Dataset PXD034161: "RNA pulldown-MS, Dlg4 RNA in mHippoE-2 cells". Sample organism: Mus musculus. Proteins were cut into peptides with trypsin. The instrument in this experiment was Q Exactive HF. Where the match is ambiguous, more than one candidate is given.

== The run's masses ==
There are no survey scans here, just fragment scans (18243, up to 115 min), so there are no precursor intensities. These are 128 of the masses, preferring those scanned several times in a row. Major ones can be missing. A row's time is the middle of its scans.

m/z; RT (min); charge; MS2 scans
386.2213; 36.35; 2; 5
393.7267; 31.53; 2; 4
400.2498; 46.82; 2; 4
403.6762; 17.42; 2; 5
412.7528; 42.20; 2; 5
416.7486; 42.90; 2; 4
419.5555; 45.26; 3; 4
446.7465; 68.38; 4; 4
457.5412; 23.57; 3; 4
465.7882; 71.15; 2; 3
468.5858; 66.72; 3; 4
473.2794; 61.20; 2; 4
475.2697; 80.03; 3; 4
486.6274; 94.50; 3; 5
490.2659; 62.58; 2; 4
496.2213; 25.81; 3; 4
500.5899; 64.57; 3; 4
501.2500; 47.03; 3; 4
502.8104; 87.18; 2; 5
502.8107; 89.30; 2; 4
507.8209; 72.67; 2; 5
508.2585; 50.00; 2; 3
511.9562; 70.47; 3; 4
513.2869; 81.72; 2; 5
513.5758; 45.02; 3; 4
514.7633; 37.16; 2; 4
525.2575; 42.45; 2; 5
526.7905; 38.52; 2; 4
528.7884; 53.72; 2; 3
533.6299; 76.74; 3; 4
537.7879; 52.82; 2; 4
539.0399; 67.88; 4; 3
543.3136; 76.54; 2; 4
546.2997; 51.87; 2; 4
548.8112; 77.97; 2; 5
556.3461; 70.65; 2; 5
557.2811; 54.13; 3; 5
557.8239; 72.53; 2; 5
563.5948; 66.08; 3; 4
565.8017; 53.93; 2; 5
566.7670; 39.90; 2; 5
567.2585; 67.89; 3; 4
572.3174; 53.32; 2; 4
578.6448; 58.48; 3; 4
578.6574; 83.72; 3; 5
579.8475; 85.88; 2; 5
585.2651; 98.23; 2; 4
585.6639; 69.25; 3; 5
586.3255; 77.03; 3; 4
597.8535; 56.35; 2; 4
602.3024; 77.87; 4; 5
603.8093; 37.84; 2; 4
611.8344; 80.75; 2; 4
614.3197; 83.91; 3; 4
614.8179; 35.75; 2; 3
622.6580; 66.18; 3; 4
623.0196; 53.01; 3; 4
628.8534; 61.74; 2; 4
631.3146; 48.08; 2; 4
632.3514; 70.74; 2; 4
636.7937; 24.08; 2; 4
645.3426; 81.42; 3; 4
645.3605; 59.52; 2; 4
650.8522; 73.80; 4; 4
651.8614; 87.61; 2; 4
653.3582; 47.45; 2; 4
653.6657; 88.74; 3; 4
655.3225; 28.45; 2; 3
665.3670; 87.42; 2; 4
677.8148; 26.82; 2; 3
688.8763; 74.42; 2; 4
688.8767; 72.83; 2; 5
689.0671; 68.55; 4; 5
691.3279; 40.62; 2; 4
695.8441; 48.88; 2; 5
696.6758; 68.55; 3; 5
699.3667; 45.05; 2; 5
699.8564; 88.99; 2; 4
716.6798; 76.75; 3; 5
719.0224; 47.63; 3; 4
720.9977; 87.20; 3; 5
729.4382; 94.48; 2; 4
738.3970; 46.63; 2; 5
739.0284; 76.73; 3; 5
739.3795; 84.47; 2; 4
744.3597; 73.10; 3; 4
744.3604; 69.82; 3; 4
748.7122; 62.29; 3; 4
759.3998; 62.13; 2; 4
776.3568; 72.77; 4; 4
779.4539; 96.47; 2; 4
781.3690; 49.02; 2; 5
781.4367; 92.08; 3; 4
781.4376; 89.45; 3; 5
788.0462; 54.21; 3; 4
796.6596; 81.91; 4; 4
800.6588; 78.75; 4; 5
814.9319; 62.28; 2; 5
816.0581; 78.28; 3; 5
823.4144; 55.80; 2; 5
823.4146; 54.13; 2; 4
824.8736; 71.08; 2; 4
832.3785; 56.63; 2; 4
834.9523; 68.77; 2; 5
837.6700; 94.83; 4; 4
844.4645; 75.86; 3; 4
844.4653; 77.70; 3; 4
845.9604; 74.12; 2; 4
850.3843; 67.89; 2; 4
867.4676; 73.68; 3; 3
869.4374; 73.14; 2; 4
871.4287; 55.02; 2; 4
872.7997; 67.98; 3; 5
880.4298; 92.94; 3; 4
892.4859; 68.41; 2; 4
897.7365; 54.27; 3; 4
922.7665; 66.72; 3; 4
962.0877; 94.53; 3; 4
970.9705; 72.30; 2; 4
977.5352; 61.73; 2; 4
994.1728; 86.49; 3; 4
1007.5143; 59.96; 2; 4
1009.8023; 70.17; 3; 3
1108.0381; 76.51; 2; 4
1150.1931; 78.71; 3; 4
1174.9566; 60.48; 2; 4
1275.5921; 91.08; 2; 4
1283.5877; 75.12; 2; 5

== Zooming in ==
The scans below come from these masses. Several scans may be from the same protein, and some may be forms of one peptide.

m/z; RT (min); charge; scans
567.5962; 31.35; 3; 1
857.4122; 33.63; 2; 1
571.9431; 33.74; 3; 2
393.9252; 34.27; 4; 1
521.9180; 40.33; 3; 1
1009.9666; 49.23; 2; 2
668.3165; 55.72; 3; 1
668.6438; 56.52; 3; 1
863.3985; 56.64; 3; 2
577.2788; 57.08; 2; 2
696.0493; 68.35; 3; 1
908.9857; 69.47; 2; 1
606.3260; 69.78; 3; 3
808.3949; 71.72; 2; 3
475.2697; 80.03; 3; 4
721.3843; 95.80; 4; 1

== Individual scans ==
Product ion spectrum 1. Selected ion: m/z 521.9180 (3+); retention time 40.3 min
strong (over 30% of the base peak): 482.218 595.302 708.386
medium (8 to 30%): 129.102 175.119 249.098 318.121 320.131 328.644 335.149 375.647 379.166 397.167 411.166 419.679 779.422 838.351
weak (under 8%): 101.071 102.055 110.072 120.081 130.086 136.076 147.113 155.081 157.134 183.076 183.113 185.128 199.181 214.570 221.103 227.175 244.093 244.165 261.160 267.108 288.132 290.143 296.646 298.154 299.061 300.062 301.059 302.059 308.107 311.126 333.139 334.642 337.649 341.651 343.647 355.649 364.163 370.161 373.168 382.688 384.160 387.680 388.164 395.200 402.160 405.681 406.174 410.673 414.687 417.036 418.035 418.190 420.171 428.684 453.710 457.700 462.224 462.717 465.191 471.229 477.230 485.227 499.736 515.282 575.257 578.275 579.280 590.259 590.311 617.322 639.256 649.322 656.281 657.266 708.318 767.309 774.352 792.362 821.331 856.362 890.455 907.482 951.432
Peptide: EHKM(ox)DQAIIFC(cam)R - confident, 99%
From: ATP-dependent RNA helicase DDX1 (Ddx1, Q91VR5)
Peaks accounted for:
* 595.302 = y4
* 482.218 = y3
* 708.386 = y5
* 779.422 = y6
* 175.119 = y1
* 249.098 = b2-H2O
* 419.679 = b7-H2O(2+)
* 335.149 = y2
* 318.121 = y2-NH3
* 838.351 = b7-H2O
* 320.131 = b5-H2O(2+)
* 267.108 = b2
* 465.191 = y3-NH3
* 120.081 = imm. F
* 199.181 = int(II-CO)
* 157.134 = int(AI-CO)
* 420.171 = b7-NH3(2+)
* 384.160 = b6-H2O(2+)
* 101.071 = imm. Q
* 617.322 = y10-CH4SO(2+)
* 649.322 = y10(2+)
* 110.072 = imm. H
* 639.256 = b5-H2O
* 244.093 = int(DQ)
* 578.275 = y4-NH3
* 428.684 = b7(2+)
* 792.362 = b7-CH4SO
* 298.154 = y4(2+)
* 856.362 = b7
* 102.055 = a1
* 227.175 = int(II)
* 657.266 = b5
* 185.128 = int(AI)
* 907.482 = y7
* 308.107 = int(FC(cam))
* 485.227 = b8(2+)
* 767.309 = b6-H2O
* 951.432 = b8-H2O
* 261.160 = int(IF)
* 395.200 = b3
* 890.455 = y7-NH3

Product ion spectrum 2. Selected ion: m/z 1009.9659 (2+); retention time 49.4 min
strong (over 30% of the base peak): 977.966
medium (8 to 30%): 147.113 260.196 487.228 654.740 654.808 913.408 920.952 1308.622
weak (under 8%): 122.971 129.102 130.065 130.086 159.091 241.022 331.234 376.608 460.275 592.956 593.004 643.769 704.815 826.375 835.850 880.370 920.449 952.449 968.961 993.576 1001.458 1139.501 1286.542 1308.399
Peptide: DNTRPGANSPEM(ox)WSEAIK - confident, 99%
From: ATP-dependent RNA helicase DDX1 (Ddx1, Q91VR5)
Peaks accounted for:
* 977.966 = precursor-CH4SO(2+)
* 487.228 = b4
* 147.113 = y1
* 260.196 = y2
* 913.408 = b9
* 159.091 = imm. W
* 331.234 = y3
* 1001.458 = precursor-NH3(2+)
* 460.275 = y4
* 130.086 = y1-NH3
* 952.449 = y17(2+)
* 1139.501 = b11
* 880.370 = b16(2+)
* 1286.542 = b12
* 826.375 = b8
* 835.850 = b15-H2O(2+)
* 129.102 = y1-H2O
* 920.449 = y17-CH4SO(2+)
* 643.769 = b12(2+)

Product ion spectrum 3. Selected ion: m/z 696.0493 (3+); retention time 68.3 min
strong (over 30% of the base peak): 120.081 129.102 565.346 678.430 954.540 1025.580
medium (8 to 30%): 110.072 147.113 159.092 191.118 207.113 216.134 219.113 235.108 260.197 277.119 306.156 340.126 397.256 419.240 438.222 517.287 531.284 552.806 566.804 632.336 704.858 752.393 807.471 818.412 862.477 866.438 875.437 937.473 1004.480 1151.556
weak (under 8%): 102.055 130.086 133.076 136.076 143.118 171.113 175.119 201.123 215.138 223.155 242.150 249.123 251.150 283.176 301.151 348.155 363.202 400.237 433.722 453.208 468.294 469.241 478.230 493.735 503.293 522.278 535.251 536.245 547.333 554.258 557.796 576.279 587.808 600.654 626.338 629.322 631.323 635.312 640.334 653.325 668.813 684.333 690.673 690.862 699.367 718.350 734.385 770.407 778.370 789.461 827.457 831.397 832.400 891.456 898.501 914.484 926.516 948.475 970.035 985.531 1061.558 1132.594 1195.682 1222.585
Peptide: FSKN(deam)GKDLGLAFEIPAHIK - confident, 99%
From: ATP-dependent RNA helicase DDX1 (Ddx1, Q91VR5)
Peaks accounted for:
* 120.081 = imm. F
* 565.346 = y5
* 129.102 = y1-H2O
* 954.540 = y8
* 678.430 = y6
* 1025.580 = y9
* 807.471 = y7
* 110.072 = imm. H
* 207.113 = a2
* 566.804 = b11(2+)
* 752.393 = b14-H2O(2+)
* 277.119 = int(FE)
* 397.256 = y3
* 419.240 = int(IPAH)
* 216.134 = int(SK)
* 191.118 = int(AF-CO)
* 260.197 = y2
* 235.108 = b2
* 147.113 = y1
* 862.477 = y16(2+)
* 219.113 = int(AF)
* 704.858 = b13(2+)
* 531.284 = b10(2+)
* 306.156 = int(PAH)
* 1061.558 = b10
* 143.118 = int(LG-CO)
* 789.461 = y7-H2O
* 1195.682 = y11
* 348.155 = int(AFE)
* 1132.594 = b11
* 926.516 = y17(2+)
* 948.475 = b9
* 640.334 = b12(2+)
* 249.123 = int(FE-CO)
* 283.176 = y5(2+)
* 557.796 = b11-H2O(2+)
* 130.086 = y1-NH3
* 891.456 = b8
* 102.055 = imm. E
* 171.113 = int(LG)
* 251.150 = int(HI)
* 363.202 = b3
* 778.370 = b7
* 478.230 = b4
* 468.294 = y4
* 223.155 = int(HI-CO)
* 242.150 = int(GLA)
* 970.035 = y18(2+)
* 522.278 = b10-H2O(2+)
* 301.151 = int(KN(deam)G)
* 535.251 = b5

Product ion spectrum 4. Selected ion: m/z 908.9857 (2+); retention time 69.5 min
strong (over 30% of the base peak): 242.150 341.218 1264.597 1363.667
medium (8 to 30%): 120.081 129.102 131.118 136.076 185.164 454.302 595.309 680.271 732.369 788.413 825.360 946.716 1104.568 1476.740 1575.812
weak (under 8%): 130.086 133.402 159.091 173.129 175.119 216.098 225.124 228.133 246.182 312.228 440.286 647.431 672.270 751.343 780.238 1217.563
Peptide: LQVIVC(cam)SATLHSFDVK - confident, 99%
From: ATP-dependent RNA helicase DDX1 (Ddx1, Q91VR5)
Peaks accounted for:
* 242.150 = b2
* 341.218 = b3
* 1363.667 = y12
* 1264.597 = y11
* 1476.740 = y13
* 454.302 = b4
* 1104.568 = y10
* 1575.812 = y14
* 129.102 = y1-H2O
* 732.369 = y6
* 120.081 = imm. F
* 788.413 = y14(2+)
* 595.309 = y5
* 246.182 = y2
* 130.086 = y1-NH3
* 228.133 = int(QV)
* 440.286 = int(QVIV)
* 312.228 = int(VIV)
* 225.124 = b2-NH3

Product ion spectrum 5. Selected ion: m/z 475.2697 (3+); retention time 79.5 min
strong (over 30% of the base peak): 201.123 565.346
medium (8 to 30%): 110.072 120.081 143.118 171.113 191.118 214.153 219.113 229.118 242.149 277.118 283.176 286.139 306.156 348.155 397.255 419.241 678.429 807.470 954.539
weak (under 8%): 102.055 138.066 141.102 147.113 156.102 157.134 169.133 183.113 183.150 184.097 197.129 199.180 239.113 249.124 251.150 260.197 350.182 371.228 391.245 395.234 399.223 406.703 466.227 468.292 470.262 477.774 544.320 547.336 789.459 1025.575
Against scan 3, the neutral mass is about 662.34 Da lighter. Shared peaks include that scan's y3, y4, y5, y5(2+), y6, y7, y8 and y9. Moved by the same mass: scan 3's b8 to 229.118 (b2 here), b9 to 286.139 (b3 here), b10 to 399.223 (b4 here), b11 to 470.262 (b5 here).
Peptide: DLGLAFEIPAHIK - confident, 99%
From: ATP-dependent RNA helicase DDX1 (Ddx1, Q91VR5)
Peaks accounted for:
* 201.123 = a2
* 565.346 = y5
* 171.113 = int(LG)
* 120.081 = imm. F
* 143.118 = int(LG-CO)
* 191.118 = int(AF-CO)
* 229.118 = b2
* 306.156 = int(PAH)
* 242.149 = int(GLA)
* 286.139 = b3
* 807.470 = y7
* 678.429 = y6
* 219.113 = int(AF)
* 283.176 = y5(2+)
* 954.539 = y8
* 419.241 = int(IPAH)
* 397.255 = y3
* 110.072 = imm. H
* 348.155 = int(AFE)
* 277.118 = int(FE)
* 1025.575 = y9
* 251.150 = int(HI)
* 249.124 = int(FE-CO)
* 468.292 = y4
* 789.459 = y7-H2O
* 147.113 = y1
* 399.223 = b4
* 470.262 = b5
* 102.055 = imm. E
* 260.197 = y2
* 371.228 = a4
* 477.774 = y8(2+)
* 395.234 = y7-H2O(2+)

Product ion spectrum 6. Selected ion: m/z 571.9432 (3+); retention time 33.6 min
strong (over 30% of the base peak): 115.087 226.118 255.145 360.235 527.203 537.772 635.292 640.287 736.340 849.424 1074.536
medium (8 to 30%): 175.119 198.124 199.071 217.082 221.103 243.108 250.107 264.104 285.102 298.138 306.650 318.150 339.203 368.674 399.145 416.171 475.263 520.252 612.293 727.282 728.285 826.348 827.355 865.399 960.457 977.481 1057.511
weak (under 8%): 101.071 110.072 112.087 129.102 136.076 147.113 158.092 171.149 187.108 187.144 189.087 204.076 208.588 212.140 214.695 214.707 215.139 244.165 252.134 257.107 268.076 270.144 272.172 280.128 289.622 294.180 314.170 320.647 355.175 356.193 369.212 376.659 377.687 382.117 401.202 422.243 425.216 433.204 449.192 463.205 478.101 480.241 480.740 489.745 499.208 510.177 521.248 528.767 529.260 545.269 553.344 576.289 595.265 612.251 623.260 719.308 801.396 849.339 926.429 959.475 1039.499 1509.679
Peptide: M(ox)HNQIPQITC(cam)DGKR - confident, 99%
From: ATP-dependent RNA helicase DDX1 (Ddx1, Q91VR5)
Peaks accounted for:
* 736.340 = y6
* 640.287 = b5
* 527.203 = b4
* 849.424 = y7
* 537.772 = y9(2+)
* 226.118 = int(PQ)
* 1074.536 = y9
* 635.292 = y5
* 360.235 = y3
* 175.119 = y1
* 865.399 = b7
* 285.102 = b2
* 368.674 = y6(2+)
* 977.481 = y8
* 221.103 = b2-CH4SO
* 198.124 = int(PQ-CO)
* 243.108 = int(NQ)
* 475.263 = y4
* 612.293 = a5
* 399.145 = b3
* 339.203 = int(QIP)
* 264.104 = b4(2+)
* 318.150 = y5(2+)
* 1057.511 = y9-NH3
* 576.289 = b5-CH4SO
* 425.216 = y7(2+)
* 463.205 = b4-CH4SO
* 356.193 = int(NQI)
* 320.647 = b5(2+)
* 801.396 = b7-CH4SO
* 623.260 = b5-NH3
* 499.208 = a4
* 101.071 = imm. Q
* 110.072 = imm. H
* 529.260 = y9-NH3(2+)
* 528.767 = y9-H2O(2+)
* 480.740 = b8-H2O(2+)
* 433.204 = b7(2+)
* 959.475 = y8-H2O
* 215.139 = int(IT)
* 489.745 = b8(2+)
* 510.177 = b4-NH3
* 112.087 = imm. R-NH3
* 158.092 = y1-NH3
* 257.107 = a2
* 719.308 = y6-NH3
* 480.241 = y8-H2O(2+)
* 382.117 = b3-NH3
* 187.144 = int(IT-CO)

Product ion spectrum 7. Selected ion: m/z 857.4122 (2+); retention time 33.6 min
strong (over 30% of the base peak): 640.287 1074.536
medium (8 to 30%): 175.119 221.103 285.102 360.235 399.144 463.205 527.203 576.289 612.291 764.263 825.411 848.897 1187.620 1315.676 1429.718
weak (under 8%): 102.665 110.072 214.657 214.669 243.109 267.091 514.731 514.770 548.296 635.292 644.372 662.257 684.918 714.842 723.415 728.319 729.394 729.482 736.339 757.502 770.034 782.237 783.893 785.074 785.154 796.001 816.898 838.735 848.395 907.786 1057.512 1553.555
The same neutral mass as scan 6, at another charge and at about the same time. Shared peaks include that scan's b3, b4, b5, y1, y3, y5, y6 and y9.
Peptide: M(ox)HNQIPQITC(cam)DGKR - confident, 99%
From: ATP-dependent RNA helicase DDX1 (Ddx1, Q91VR5)
Peaks accounted for:
* 1074.536 = y9
* 640.287 = b5
* 527.203 = b4
* 285.102 = b2
* 825.411 = precursor-CH4SO(2+)
* 1429.718 = y12
* 360.235 = y3
* 399.144 = b3
* 848.897 = precursor-NH3(2+)
* 463.205 = b4-CH4SO
* 221.103 = b2-CH4SO
* 1315.676 = y11
* 1187.620 = y10
* 612.291 = a5
* 175.119 = y1
* 576.289 = b5-CH4SO
* 736.339 = y6
* 783.893 = y13(2+)
* 635.292 = y5
* 1057.512 = y9-NH3
* 267.091 = b2-H2O
* 243.109 = int(NQ)
* 110.072 = imm. H

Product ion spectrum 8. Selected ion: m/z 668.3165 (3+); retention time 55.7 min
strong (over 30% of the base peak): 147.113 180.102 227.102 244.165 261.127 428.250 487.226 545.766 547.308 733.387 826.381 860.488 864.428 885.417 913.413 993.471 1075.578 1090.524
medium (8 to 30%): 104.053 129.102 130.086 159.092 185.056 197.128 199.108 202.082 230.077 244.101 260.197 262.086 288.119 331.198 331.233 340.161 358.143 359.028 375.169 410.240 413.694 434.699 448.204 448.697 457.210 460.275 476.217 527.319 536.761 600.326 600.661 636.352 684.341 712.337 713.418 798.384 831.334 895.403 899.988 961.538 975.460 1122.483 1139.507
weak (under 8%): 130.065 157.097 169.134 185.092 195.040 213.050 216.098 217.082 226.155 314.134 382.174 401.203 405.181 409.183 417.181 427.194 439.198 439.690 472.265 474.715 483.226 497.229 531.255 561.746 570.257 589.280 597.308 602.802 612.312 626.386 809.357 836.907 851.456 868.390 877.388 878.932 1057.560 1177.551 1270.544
Against scan 2, this peptide measures about 15.99 Da lighter. Shared peaks include that scan's b4, b8, b9, b11, y1, y2, y3 and y4. Shifted by that mass: scan 2's b12 to 1270.544.
Peptide: DNTRPGANSPEMWSEAIK - confident, 99%
From: ATP-dependent RNA helicase DDX1 (Ddx1, Q91VR5)
Peaks accounted for:
* 733.387 = y6
* 545.766 = y9(2+)
* 1090.524 = y9
* 913.413 = b9
* 864.428 = y7
* 547.308 = y5
* 826.381 = b8
* 487.226 = b4
* 885.417 = a9
* 227.102 = int(PE)
* 147.113 = y1
* 993.471 = y8
* 159.092 = imm. W
* 457.210 = b9(2+)
* 712.337 = b7
* 199.108 = int(PE-CO)
* 104.053 = imm. M
* 1139.507 = b11
* 895.403 = b9-H2O
* 230.077 = b2
* 129.102 = y1-H2O
* 288.119 = int(SEA)
* 130.086 = y1-NH3
* 260.197 = y2
* 331.233 = y3
* 358.143 = int(PEM)
* 536.761 = y9-H2O(2+)
* 975.460 = y8-H2O
* 413.694 = b8(2+)
* 1122.483 = b11-NH3
* 202.082 = a2
* 684.341 = a7
* 448.697 = b9-NH3(2+)
* 798.384 = a8
* 448.204 = b9-H2O(2+)
* 460.275 = y4
* 340.161 = int(PGAN)
* 185.092 = int(SP)
* 405.181 = b8-NH3(2+)
* 570.257 = b11(2+)
* 213.050 = b2-NH3
* 561.746 = b11-NH3(2+)
* 589.280 = y10(2+)
* 216.098 = int(NT)
* 809.357 = b8-NH3
* 1270.544 = b12
* 157.097 = int(SP-CO)
* 314.134 = int(SPE)
* 427.194 = int(PGANS)
* 217.082 = int(SE)
* 1177.551 = y10
* 836.907 = y15(2+)
* 401.203 = int(SEAI)
Apparently also in the isolation window: IM(ox)NTFSVVPSPK, 2+, precursor 668.35. Ions: y2 244.165, b2 261.127, y3 331.198, b3 375.169, y4 428.250, b4 476.217, y5 527.319, y6 626.386, y7 713.418, y8 860.488, y9 961.538, y10 1075.578

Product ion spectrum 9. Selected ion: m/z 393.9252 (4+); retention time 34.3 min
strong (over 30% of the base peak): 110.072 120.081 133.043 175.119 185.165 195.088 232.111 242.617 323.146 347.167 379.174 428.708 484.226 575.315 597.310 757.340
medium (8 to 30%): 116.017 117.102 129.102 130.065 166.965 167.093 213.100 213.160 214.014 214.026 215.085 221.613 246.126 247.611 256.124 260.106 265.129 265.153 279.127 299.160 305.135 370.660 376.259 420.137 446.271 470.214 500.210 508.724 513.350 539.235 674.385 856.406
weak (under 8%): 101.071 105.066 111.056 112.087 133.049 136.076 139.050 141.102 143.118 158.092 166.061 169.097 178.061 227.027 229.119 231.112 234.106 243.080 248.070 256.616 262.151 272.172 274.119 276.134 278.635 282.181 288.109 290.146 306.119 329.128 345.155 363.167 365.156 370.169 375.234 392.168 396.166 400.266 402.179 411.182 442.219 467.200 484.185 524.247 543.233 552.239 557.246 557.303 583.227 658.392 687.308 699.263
Peptide: GHQFSC(cam)VC(cam)LHGDR - confident, 99%
From: ATP-dependent RNA helicase DDX1 (Ddx1, Q91VR5)
Peaks accounted for:
* 120.081 = imm. F
* 484.226 = y4
* 195.088 = b2
* 379.174 = y6(2+)
* 323.146 = b3
* 232.111 = int(C(cam)V-CO)
* 347.167 = y3
* 757.340 = y6
* 133.043 = imm. C(cam)
* 597.310 = y5
* 242.617 = y4(2+)
* 428.708 = y7(2+)
* 175.119 = y1
* 110.072 = imm. H
* 470.214 = b4
* 260.106 = int(C(cam)V)
* 508.724 = y8(2+)
* 305.135 = b3-H2O
* 299.160 = y5(2+)
* 167.093 = a2
* 539.235 = b5-H2O
* 370.660 = y6-NH3(2+)
* 500.210 = y8-NH3(2+)
* 856.406 = y7
* 279.127 = b5(2+)
* 420.137 = int(C(cam)VC(cam))
* 370.169 = y6-H2O(2+)
* 248.070 = int(SC(cam))
* 442.219 = a4
* 234.106 = y4-NH3(2+)
* 158.092 = y1-NH3
* 543.233 = y9-H2O(2+)
* 101.071 = imm. Q
* 557.246 = b5
* 467.200 = y4-NH3
* 290.146 = y2
* 363.167 = int(QFS)
* 276.134 = int(QF)
* 411.182 = int(C(cam)LH)
* 699.263 = b6-H2O
* 306.119 = b3-NH3
* 552.239 = y9(2+)
* 345.155 = int(QFS-H2O)
* 112.087 = imm. R-NH3

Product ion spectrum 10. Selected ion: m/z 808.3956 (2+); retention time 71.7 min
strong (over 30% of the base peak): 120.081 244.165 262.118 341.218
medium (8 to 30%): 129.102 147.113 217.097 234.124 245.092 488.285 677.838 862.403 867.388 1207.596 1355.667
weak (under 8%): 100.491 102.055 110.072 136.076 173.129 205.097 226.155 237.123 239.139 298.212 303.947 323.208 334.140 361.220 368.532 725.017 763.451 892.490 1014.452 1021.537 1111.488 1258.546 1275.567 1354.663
Peptide: FNFGEEEFKFPPK - confident, 99%
From: ATP-dependent RNA helicase DDX1 (Ddx1, Q91VR5)
Peaks accounted for:
* 341.218 = y3
* 120.081 = imm. F
* 262.118 = b2
* 244.165 = y2
* 1207.596 = y10
* 234.124 = a2
* 129.102 = y1-H2O
* 147.113 = y1
* 245.092 = b2-NH3
* 488.285 = y4
* 677.838 = y11(2+)
* 1275.567 = b10
* 1354.663 = y11
* 1021.537 = y8
* 763.451 = y6
* 892.490 = y7
* 1258.546 = b10-NH3
* 226.155 = y2-H2O
* 205.097 = int(FG)
* 102.055 = imm. E
* 323.208 = y3-H2O
* 334.140 = int(FGE)

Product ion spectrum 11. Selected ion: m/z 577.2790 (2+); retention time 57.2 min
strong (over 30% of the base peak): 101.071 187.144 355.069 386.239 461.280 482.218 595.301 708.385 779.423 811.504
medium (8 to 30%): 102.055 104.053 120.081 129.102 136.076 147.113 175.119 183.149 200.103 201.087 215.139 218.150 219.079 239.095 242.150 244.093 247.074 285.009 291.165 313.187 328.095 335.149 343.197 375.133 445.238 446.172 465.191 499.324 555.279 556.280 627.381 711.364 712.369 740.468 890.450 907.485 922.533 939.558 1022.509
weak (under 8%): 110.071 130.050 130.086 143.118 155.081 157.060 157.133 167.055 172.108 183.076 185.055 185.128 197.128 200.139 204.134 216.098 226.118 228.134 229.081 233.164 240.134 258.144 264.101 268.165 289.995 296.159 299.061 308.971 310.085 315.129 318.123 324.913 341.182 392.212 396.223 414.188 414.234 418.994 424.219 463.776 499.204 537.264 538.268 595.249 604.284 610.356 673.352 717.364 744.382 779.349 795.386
Relative to scan 1, the neutral mass is about 410.19 Da lighter. Shared peaks include scan 1's y1, y2, y3, y4, y5, y6 and y7. Moved by the same mass: that scan's b5 to 247.074 (b2 here), b7 to 446.172 (b4 here).
Peptide: MDQAIIFC(cam)R - confident, 99%
From: ATP-dependent RNA helicase DDX1 (Ddx1, Q91VR5)
Peaks accounted for:
* 595.301 = y4
* 101.071 = imm. Q
* 708.385 = y5
* 779.423 = y6
* 482.218 = y3
* 375.133 = b3
* 104.053 = imm. M
* 313.187 = int(QAI)
* 120.081 = imm. F
* 175.119 = y1
* 446.172 = b4
* 1022.509 = y8
* 907.485 = y7
* 247.074 = b2
* 335.149 = y2
* 219.079 = a2
* 890.450 = y7-NH3
* 465.191 = y3-NH3
* 315.129 = int(DQA)
* 318.123 = y2-NH3

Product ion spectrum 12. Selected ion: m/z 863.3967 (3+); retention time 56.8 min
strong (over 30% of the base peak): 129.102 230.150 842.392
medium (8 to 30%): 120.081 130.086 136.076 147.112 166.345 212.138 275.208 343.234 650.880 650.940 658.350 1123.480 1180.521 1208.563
Peptide: TKIDC(cam)DNLEQYFM(ox)QQGGGPDKK - probable, 90%
From: ATP-dependent RNA helicase DDX1 (Ddx1, Q91VR5)
Peaks accounted for:
* 129.102 = y1-H2O
* 230.150 = b2
* 1123.480 = y19(2+)
* 136.076 = imm. Y
* 658.350 = y7
* 343.234 = b3
* 120.081 = imm. F
* 1208.563 = y11
* 130.086 = y1-NH3
* 275.208 = y2
* 212.138 = b2-H2O
* 147.112 = y1

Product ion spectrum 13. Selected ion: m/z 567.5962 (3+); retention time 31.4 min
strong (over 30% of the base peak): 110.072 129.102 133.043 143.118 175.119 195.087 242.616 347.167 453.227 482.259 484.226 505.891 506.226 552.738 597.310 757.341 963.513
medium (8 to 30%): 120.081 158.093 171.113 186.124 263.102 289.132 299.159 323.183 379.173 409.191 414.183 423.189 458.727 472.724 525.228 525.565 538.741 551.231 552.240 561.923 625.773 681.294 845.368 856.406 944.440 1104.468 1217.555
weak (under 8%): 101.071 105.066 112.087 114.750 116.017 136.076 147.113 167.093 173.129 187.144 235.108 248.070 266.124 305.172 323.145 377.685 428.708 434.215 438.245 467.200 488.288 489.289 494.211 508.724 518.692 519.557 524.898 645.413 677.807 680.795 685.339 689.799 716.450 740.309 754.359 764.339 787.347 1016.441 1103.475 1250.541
Against scan 9, the neutral mass is about 128.10 Da heavier. Recurring here: scan 9's y5, y5(2+), y6, y6(2+), y7, y7(2+), y8(2+) and y9(2+). Moved by the same mass: scan 9's b2 to 323.183 (b3 here), b5 to 685.339 (b6 here).
Peptide: KGHQFSC(cam)VC(cam)LHGDR - confident, 99%
From: ATP-dependent RNA helicase DDX1 (Ddx1, Q91VR5)
Peaks accounted for:
* 484.226 = y4
* 110.072 = imm. H
* 757.341 = y6
* 347.167 = y3
* 175.119 = y1
* 242.616 = y4(2+)
* 597.310 = y5
* 133.043 = imm. C(cam)
* 506.226 = y12(3+) M+1
* 195.087 = int(GH)
* 505.891 = y12(3+)
* 552.738 = b9(2+)
* 423.189 = b7(2+)
* 561.923 = precursor-NH3(3+)
* 379.173 = y6(2+)
* 625.773 = y10(2+)
* 186.124 = b2
* 856.406 = y7
* 1104.468 = b9
* 472.724 = b8(2+)
* 120.081 = imm. F
* 845.368 = b7
* 944.440 = b8
* 525.565 = y13(3+) M+2
* 414.183 = b7-H2O(2+)
* 552.240 = y9(2+)
* 525.228 = y13(3+) M+1
* 681.294 = y11-NH3(2+)
* 158.093 = y1-NH3
* 323.183 = b3
* 299.159 = y5(2+)
* 1217.555 = b10
* 248.070 = int(SC(cam))
* 101.071 = imm. Q
* 524.898 = y13(3+)
* 1103.475 = y9
* 680.795 = y11-H2O(2+)
* 323.145 = int(GHQ)
* 235.108 = int(FS)
* 740.309 = y6-NH3
* 508.724 = y8(2+)
* 1250.541 = y10
* 266.124 = int(HQ)
* 1016.441 = y8
* 428.708 = y7(2+)
* 467.200 = y4-NH3
* 167.093 = int(GH-CO)
* 434.215 = b4-NH3
* 685.339 = b6
* 305.172 = b3-H2O
* 689.799 = y11(2+)
* 677.807 = b11(2+)
* 112.087 = imm. R-NH3

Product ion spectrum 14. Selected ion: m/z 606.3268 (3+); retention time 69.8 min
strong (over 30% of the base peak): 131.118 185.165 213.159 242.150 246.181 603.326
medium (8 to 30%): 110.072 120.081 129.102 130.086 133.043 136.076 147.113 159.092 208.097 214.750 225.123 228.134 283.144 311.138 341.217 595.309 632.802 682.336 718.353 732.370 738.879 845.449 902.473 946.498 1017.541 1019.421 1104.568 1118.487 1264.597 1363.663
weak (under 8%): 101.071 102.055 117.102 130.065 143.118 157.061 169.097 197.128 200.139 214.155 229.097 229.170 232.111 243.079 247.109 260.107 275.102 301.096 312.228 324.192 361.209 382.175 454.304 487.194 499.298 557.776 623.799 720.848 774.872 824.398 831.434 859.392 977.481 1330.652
Same neutral mass as scan 4, in a different charge state and at about the same time. The peaks in common include that scan's b3, b4, y2, y5, y6, y10, y11 and y12.
Peptide: LQVIVC(cam)SATLHSFDVK - confident, 99%
From: ATP-dependent RNA helicase DDX1 (Ddx1, Q91VR5)
Peaks accounted for:
* 242.150 = b2
* 246.181 = y2
* 185.165 = int(VI-CO)
* 213.159 = int(VI)
* 603.326 = b11-NH3(2+)
* 341.217 = b3
* 147.113 = y1
* 632.802 = y11(2+)
* 225.123 = b2-NH3
* 1264.597 = y11
* 120.081 = imm. F
* 682.336 = y12(2+)
* 732.370 = y6
* 1104.568 = y10
* 129.102 = y1-H2O
* 1017.541 = y9
* 738.879 = y13(2+)
* 946.498 = y8
* 1363.663 = y12
* 110.072 = imm. H
* 130.086 = y1-NH3
* 595.309 = y5
* 845.449 = y7
* 133.043 = imm. C(cam)
* 228.134 = int(QV)
* 312.228 = int(VIV)
* 260.107 = int(VC(cam))
* 324.192 = b3-NH3
* 487.194 = int(HSFD)
* 200.139 = int(QV-CO)
* 623.799 = y11-H2O(2+)
* 454.304 = b4
* 101.071 = imm. Q
* 214.155 = a2
* 361.209 = y3
* 232.111 = int(VC(cam)-CO)

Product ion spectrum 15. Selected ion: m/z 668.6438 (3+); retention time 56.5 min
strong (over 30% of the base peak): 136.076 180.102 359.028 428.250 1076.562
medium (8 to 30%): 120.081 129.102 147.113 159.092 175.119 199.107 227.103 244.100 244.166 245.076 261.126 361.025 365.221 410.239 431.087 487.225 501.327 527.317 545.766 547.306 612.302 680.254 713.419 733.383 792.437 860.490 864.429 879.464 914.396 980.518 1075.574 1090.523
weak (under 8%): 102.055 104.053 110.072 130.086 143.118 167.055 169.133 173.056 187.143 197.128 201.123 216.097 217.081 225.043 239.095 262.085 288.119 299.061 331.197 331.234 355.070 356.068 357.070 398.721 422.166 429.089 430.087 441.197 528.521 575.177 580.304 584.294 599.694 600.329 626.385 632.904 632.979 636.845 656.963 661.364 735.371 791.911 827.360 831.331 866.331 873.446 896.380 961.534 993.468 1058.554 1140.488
Against scan 8, the neutral mass is about 0.98 Da heavier. Shared peaks include that scan's y1, y3, y5, y6, y7, y8, y9 and y9(2+). Moved by the same mass: that scan's b8 to 827.360, b9 to 914.396, b11 to 1140.488.
Peptide: DNTRPGAN(deam)SPEMWSEAIK - probable, 90%
From: ATP-dependent RNA helicase DDX1 (Ddx1, Q91VR5)
Peaks accounted for:
* 914.396 = b9
* 147.113 = y1
* 864.429 = y7
* 545.766 = y9(2+)
* 129.102 = y1-H2O
* 159.092 = imm. W
* 1090.523 = y9
* 733.383 = y6
* 487.225 = b4
* 547.306 = y5
* 827.360 = b8
* 102.055 = imm. E
* 993.468 = y8
* 104.053 = imm. M
* 331.234 = y3
* 130.086 = y1-NH3
* 896.380 = b9-H2O
* 1140.488 = b11

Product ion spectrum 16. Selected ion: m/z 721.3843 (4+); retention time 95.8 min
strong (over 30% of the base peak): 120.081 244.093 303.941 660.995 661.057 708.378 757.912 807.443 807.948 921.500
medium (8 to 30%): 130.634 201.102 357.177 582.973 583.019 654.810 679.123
Peptide: DQLSVLDNGVDIVVGTPGRLDDLVSTGK - possible, 60%; else none of these - possible, 40%
From: ATP-dependent RNA helicase DDX1 (Ddx1, Q91VR5), if the peptide is right
Peaks accounted for:
* 757.912 = y15(2+)
* 807.948 = y16(2+) M+1
* 708.378 = y14(2+)
* 921.500 = y18(2+)
* 244.093 = b2
* 807.443 = y16(2+)
* 357.177 = b3

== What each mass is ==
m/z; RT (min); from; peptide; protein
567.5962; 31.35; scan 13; KGHQFSC(cam)VC(cam)LHGDR; Ddx1
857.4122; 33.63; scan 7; M(ox)HNQIPQITC(cam)DGKR; Ddx1
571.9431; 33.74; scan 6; M(ox)HNQIPQITC(cam)DGKR; Ddx1
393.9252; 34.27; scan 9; GHQFSC(cam)VC(cam)LHGDR; Ddx1
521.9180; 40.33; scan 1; EHKM(ox)DQAIIFC(cam)R; Ddx1
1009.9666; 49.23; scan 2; DNTRPGANSPEM(ox)WSEAIK; Ddx1
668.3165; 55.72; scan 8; DNTRPGANSPEMWSEAIK; Ddx1
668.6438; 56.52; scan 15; DNTRPGAN(deam)SPEMWSEAIK; Ddx1
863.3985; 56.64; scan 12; TKIDC(cam)DNLEQYFM(ox)QQGGGPDKK; Ddx1
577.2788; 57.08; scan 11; MDQAIIFC(cam)R; Ddx1
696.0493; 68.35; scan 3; FSKN(deam)GKDLGLAFEIPAHIK; Ddx1
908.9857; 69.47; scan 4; LQVIVC(cam)SATLHSFDVK; Ddx1
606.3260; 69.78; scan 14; LQVIVC(cam)SATLHSFDVK; Ddx1
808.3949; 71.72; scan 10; FNFGEEEFKFPPK; Ddx1
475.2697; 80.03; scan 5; DLGLAFEIPAHIK; Ddx1
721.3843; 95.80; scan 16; DQLSVLDNGVDIVVGTPGRLDDLVSTGK (uncertain); Ddx1, if the peptide is right

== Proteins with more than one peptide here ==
- Scans 1, 2, 3, 4, 5, 6, 7, 8, 9, 10, 11, 12, 13, 14 and 15: 11 peptides of ATP-dependent RNA helicase DDX1 (Ddx1, Q91VR5). These scans cover residues 205-223, 240-252, 387-416, 473-490 and 503-549 of its 740 residues. Scan 16 may belong here too.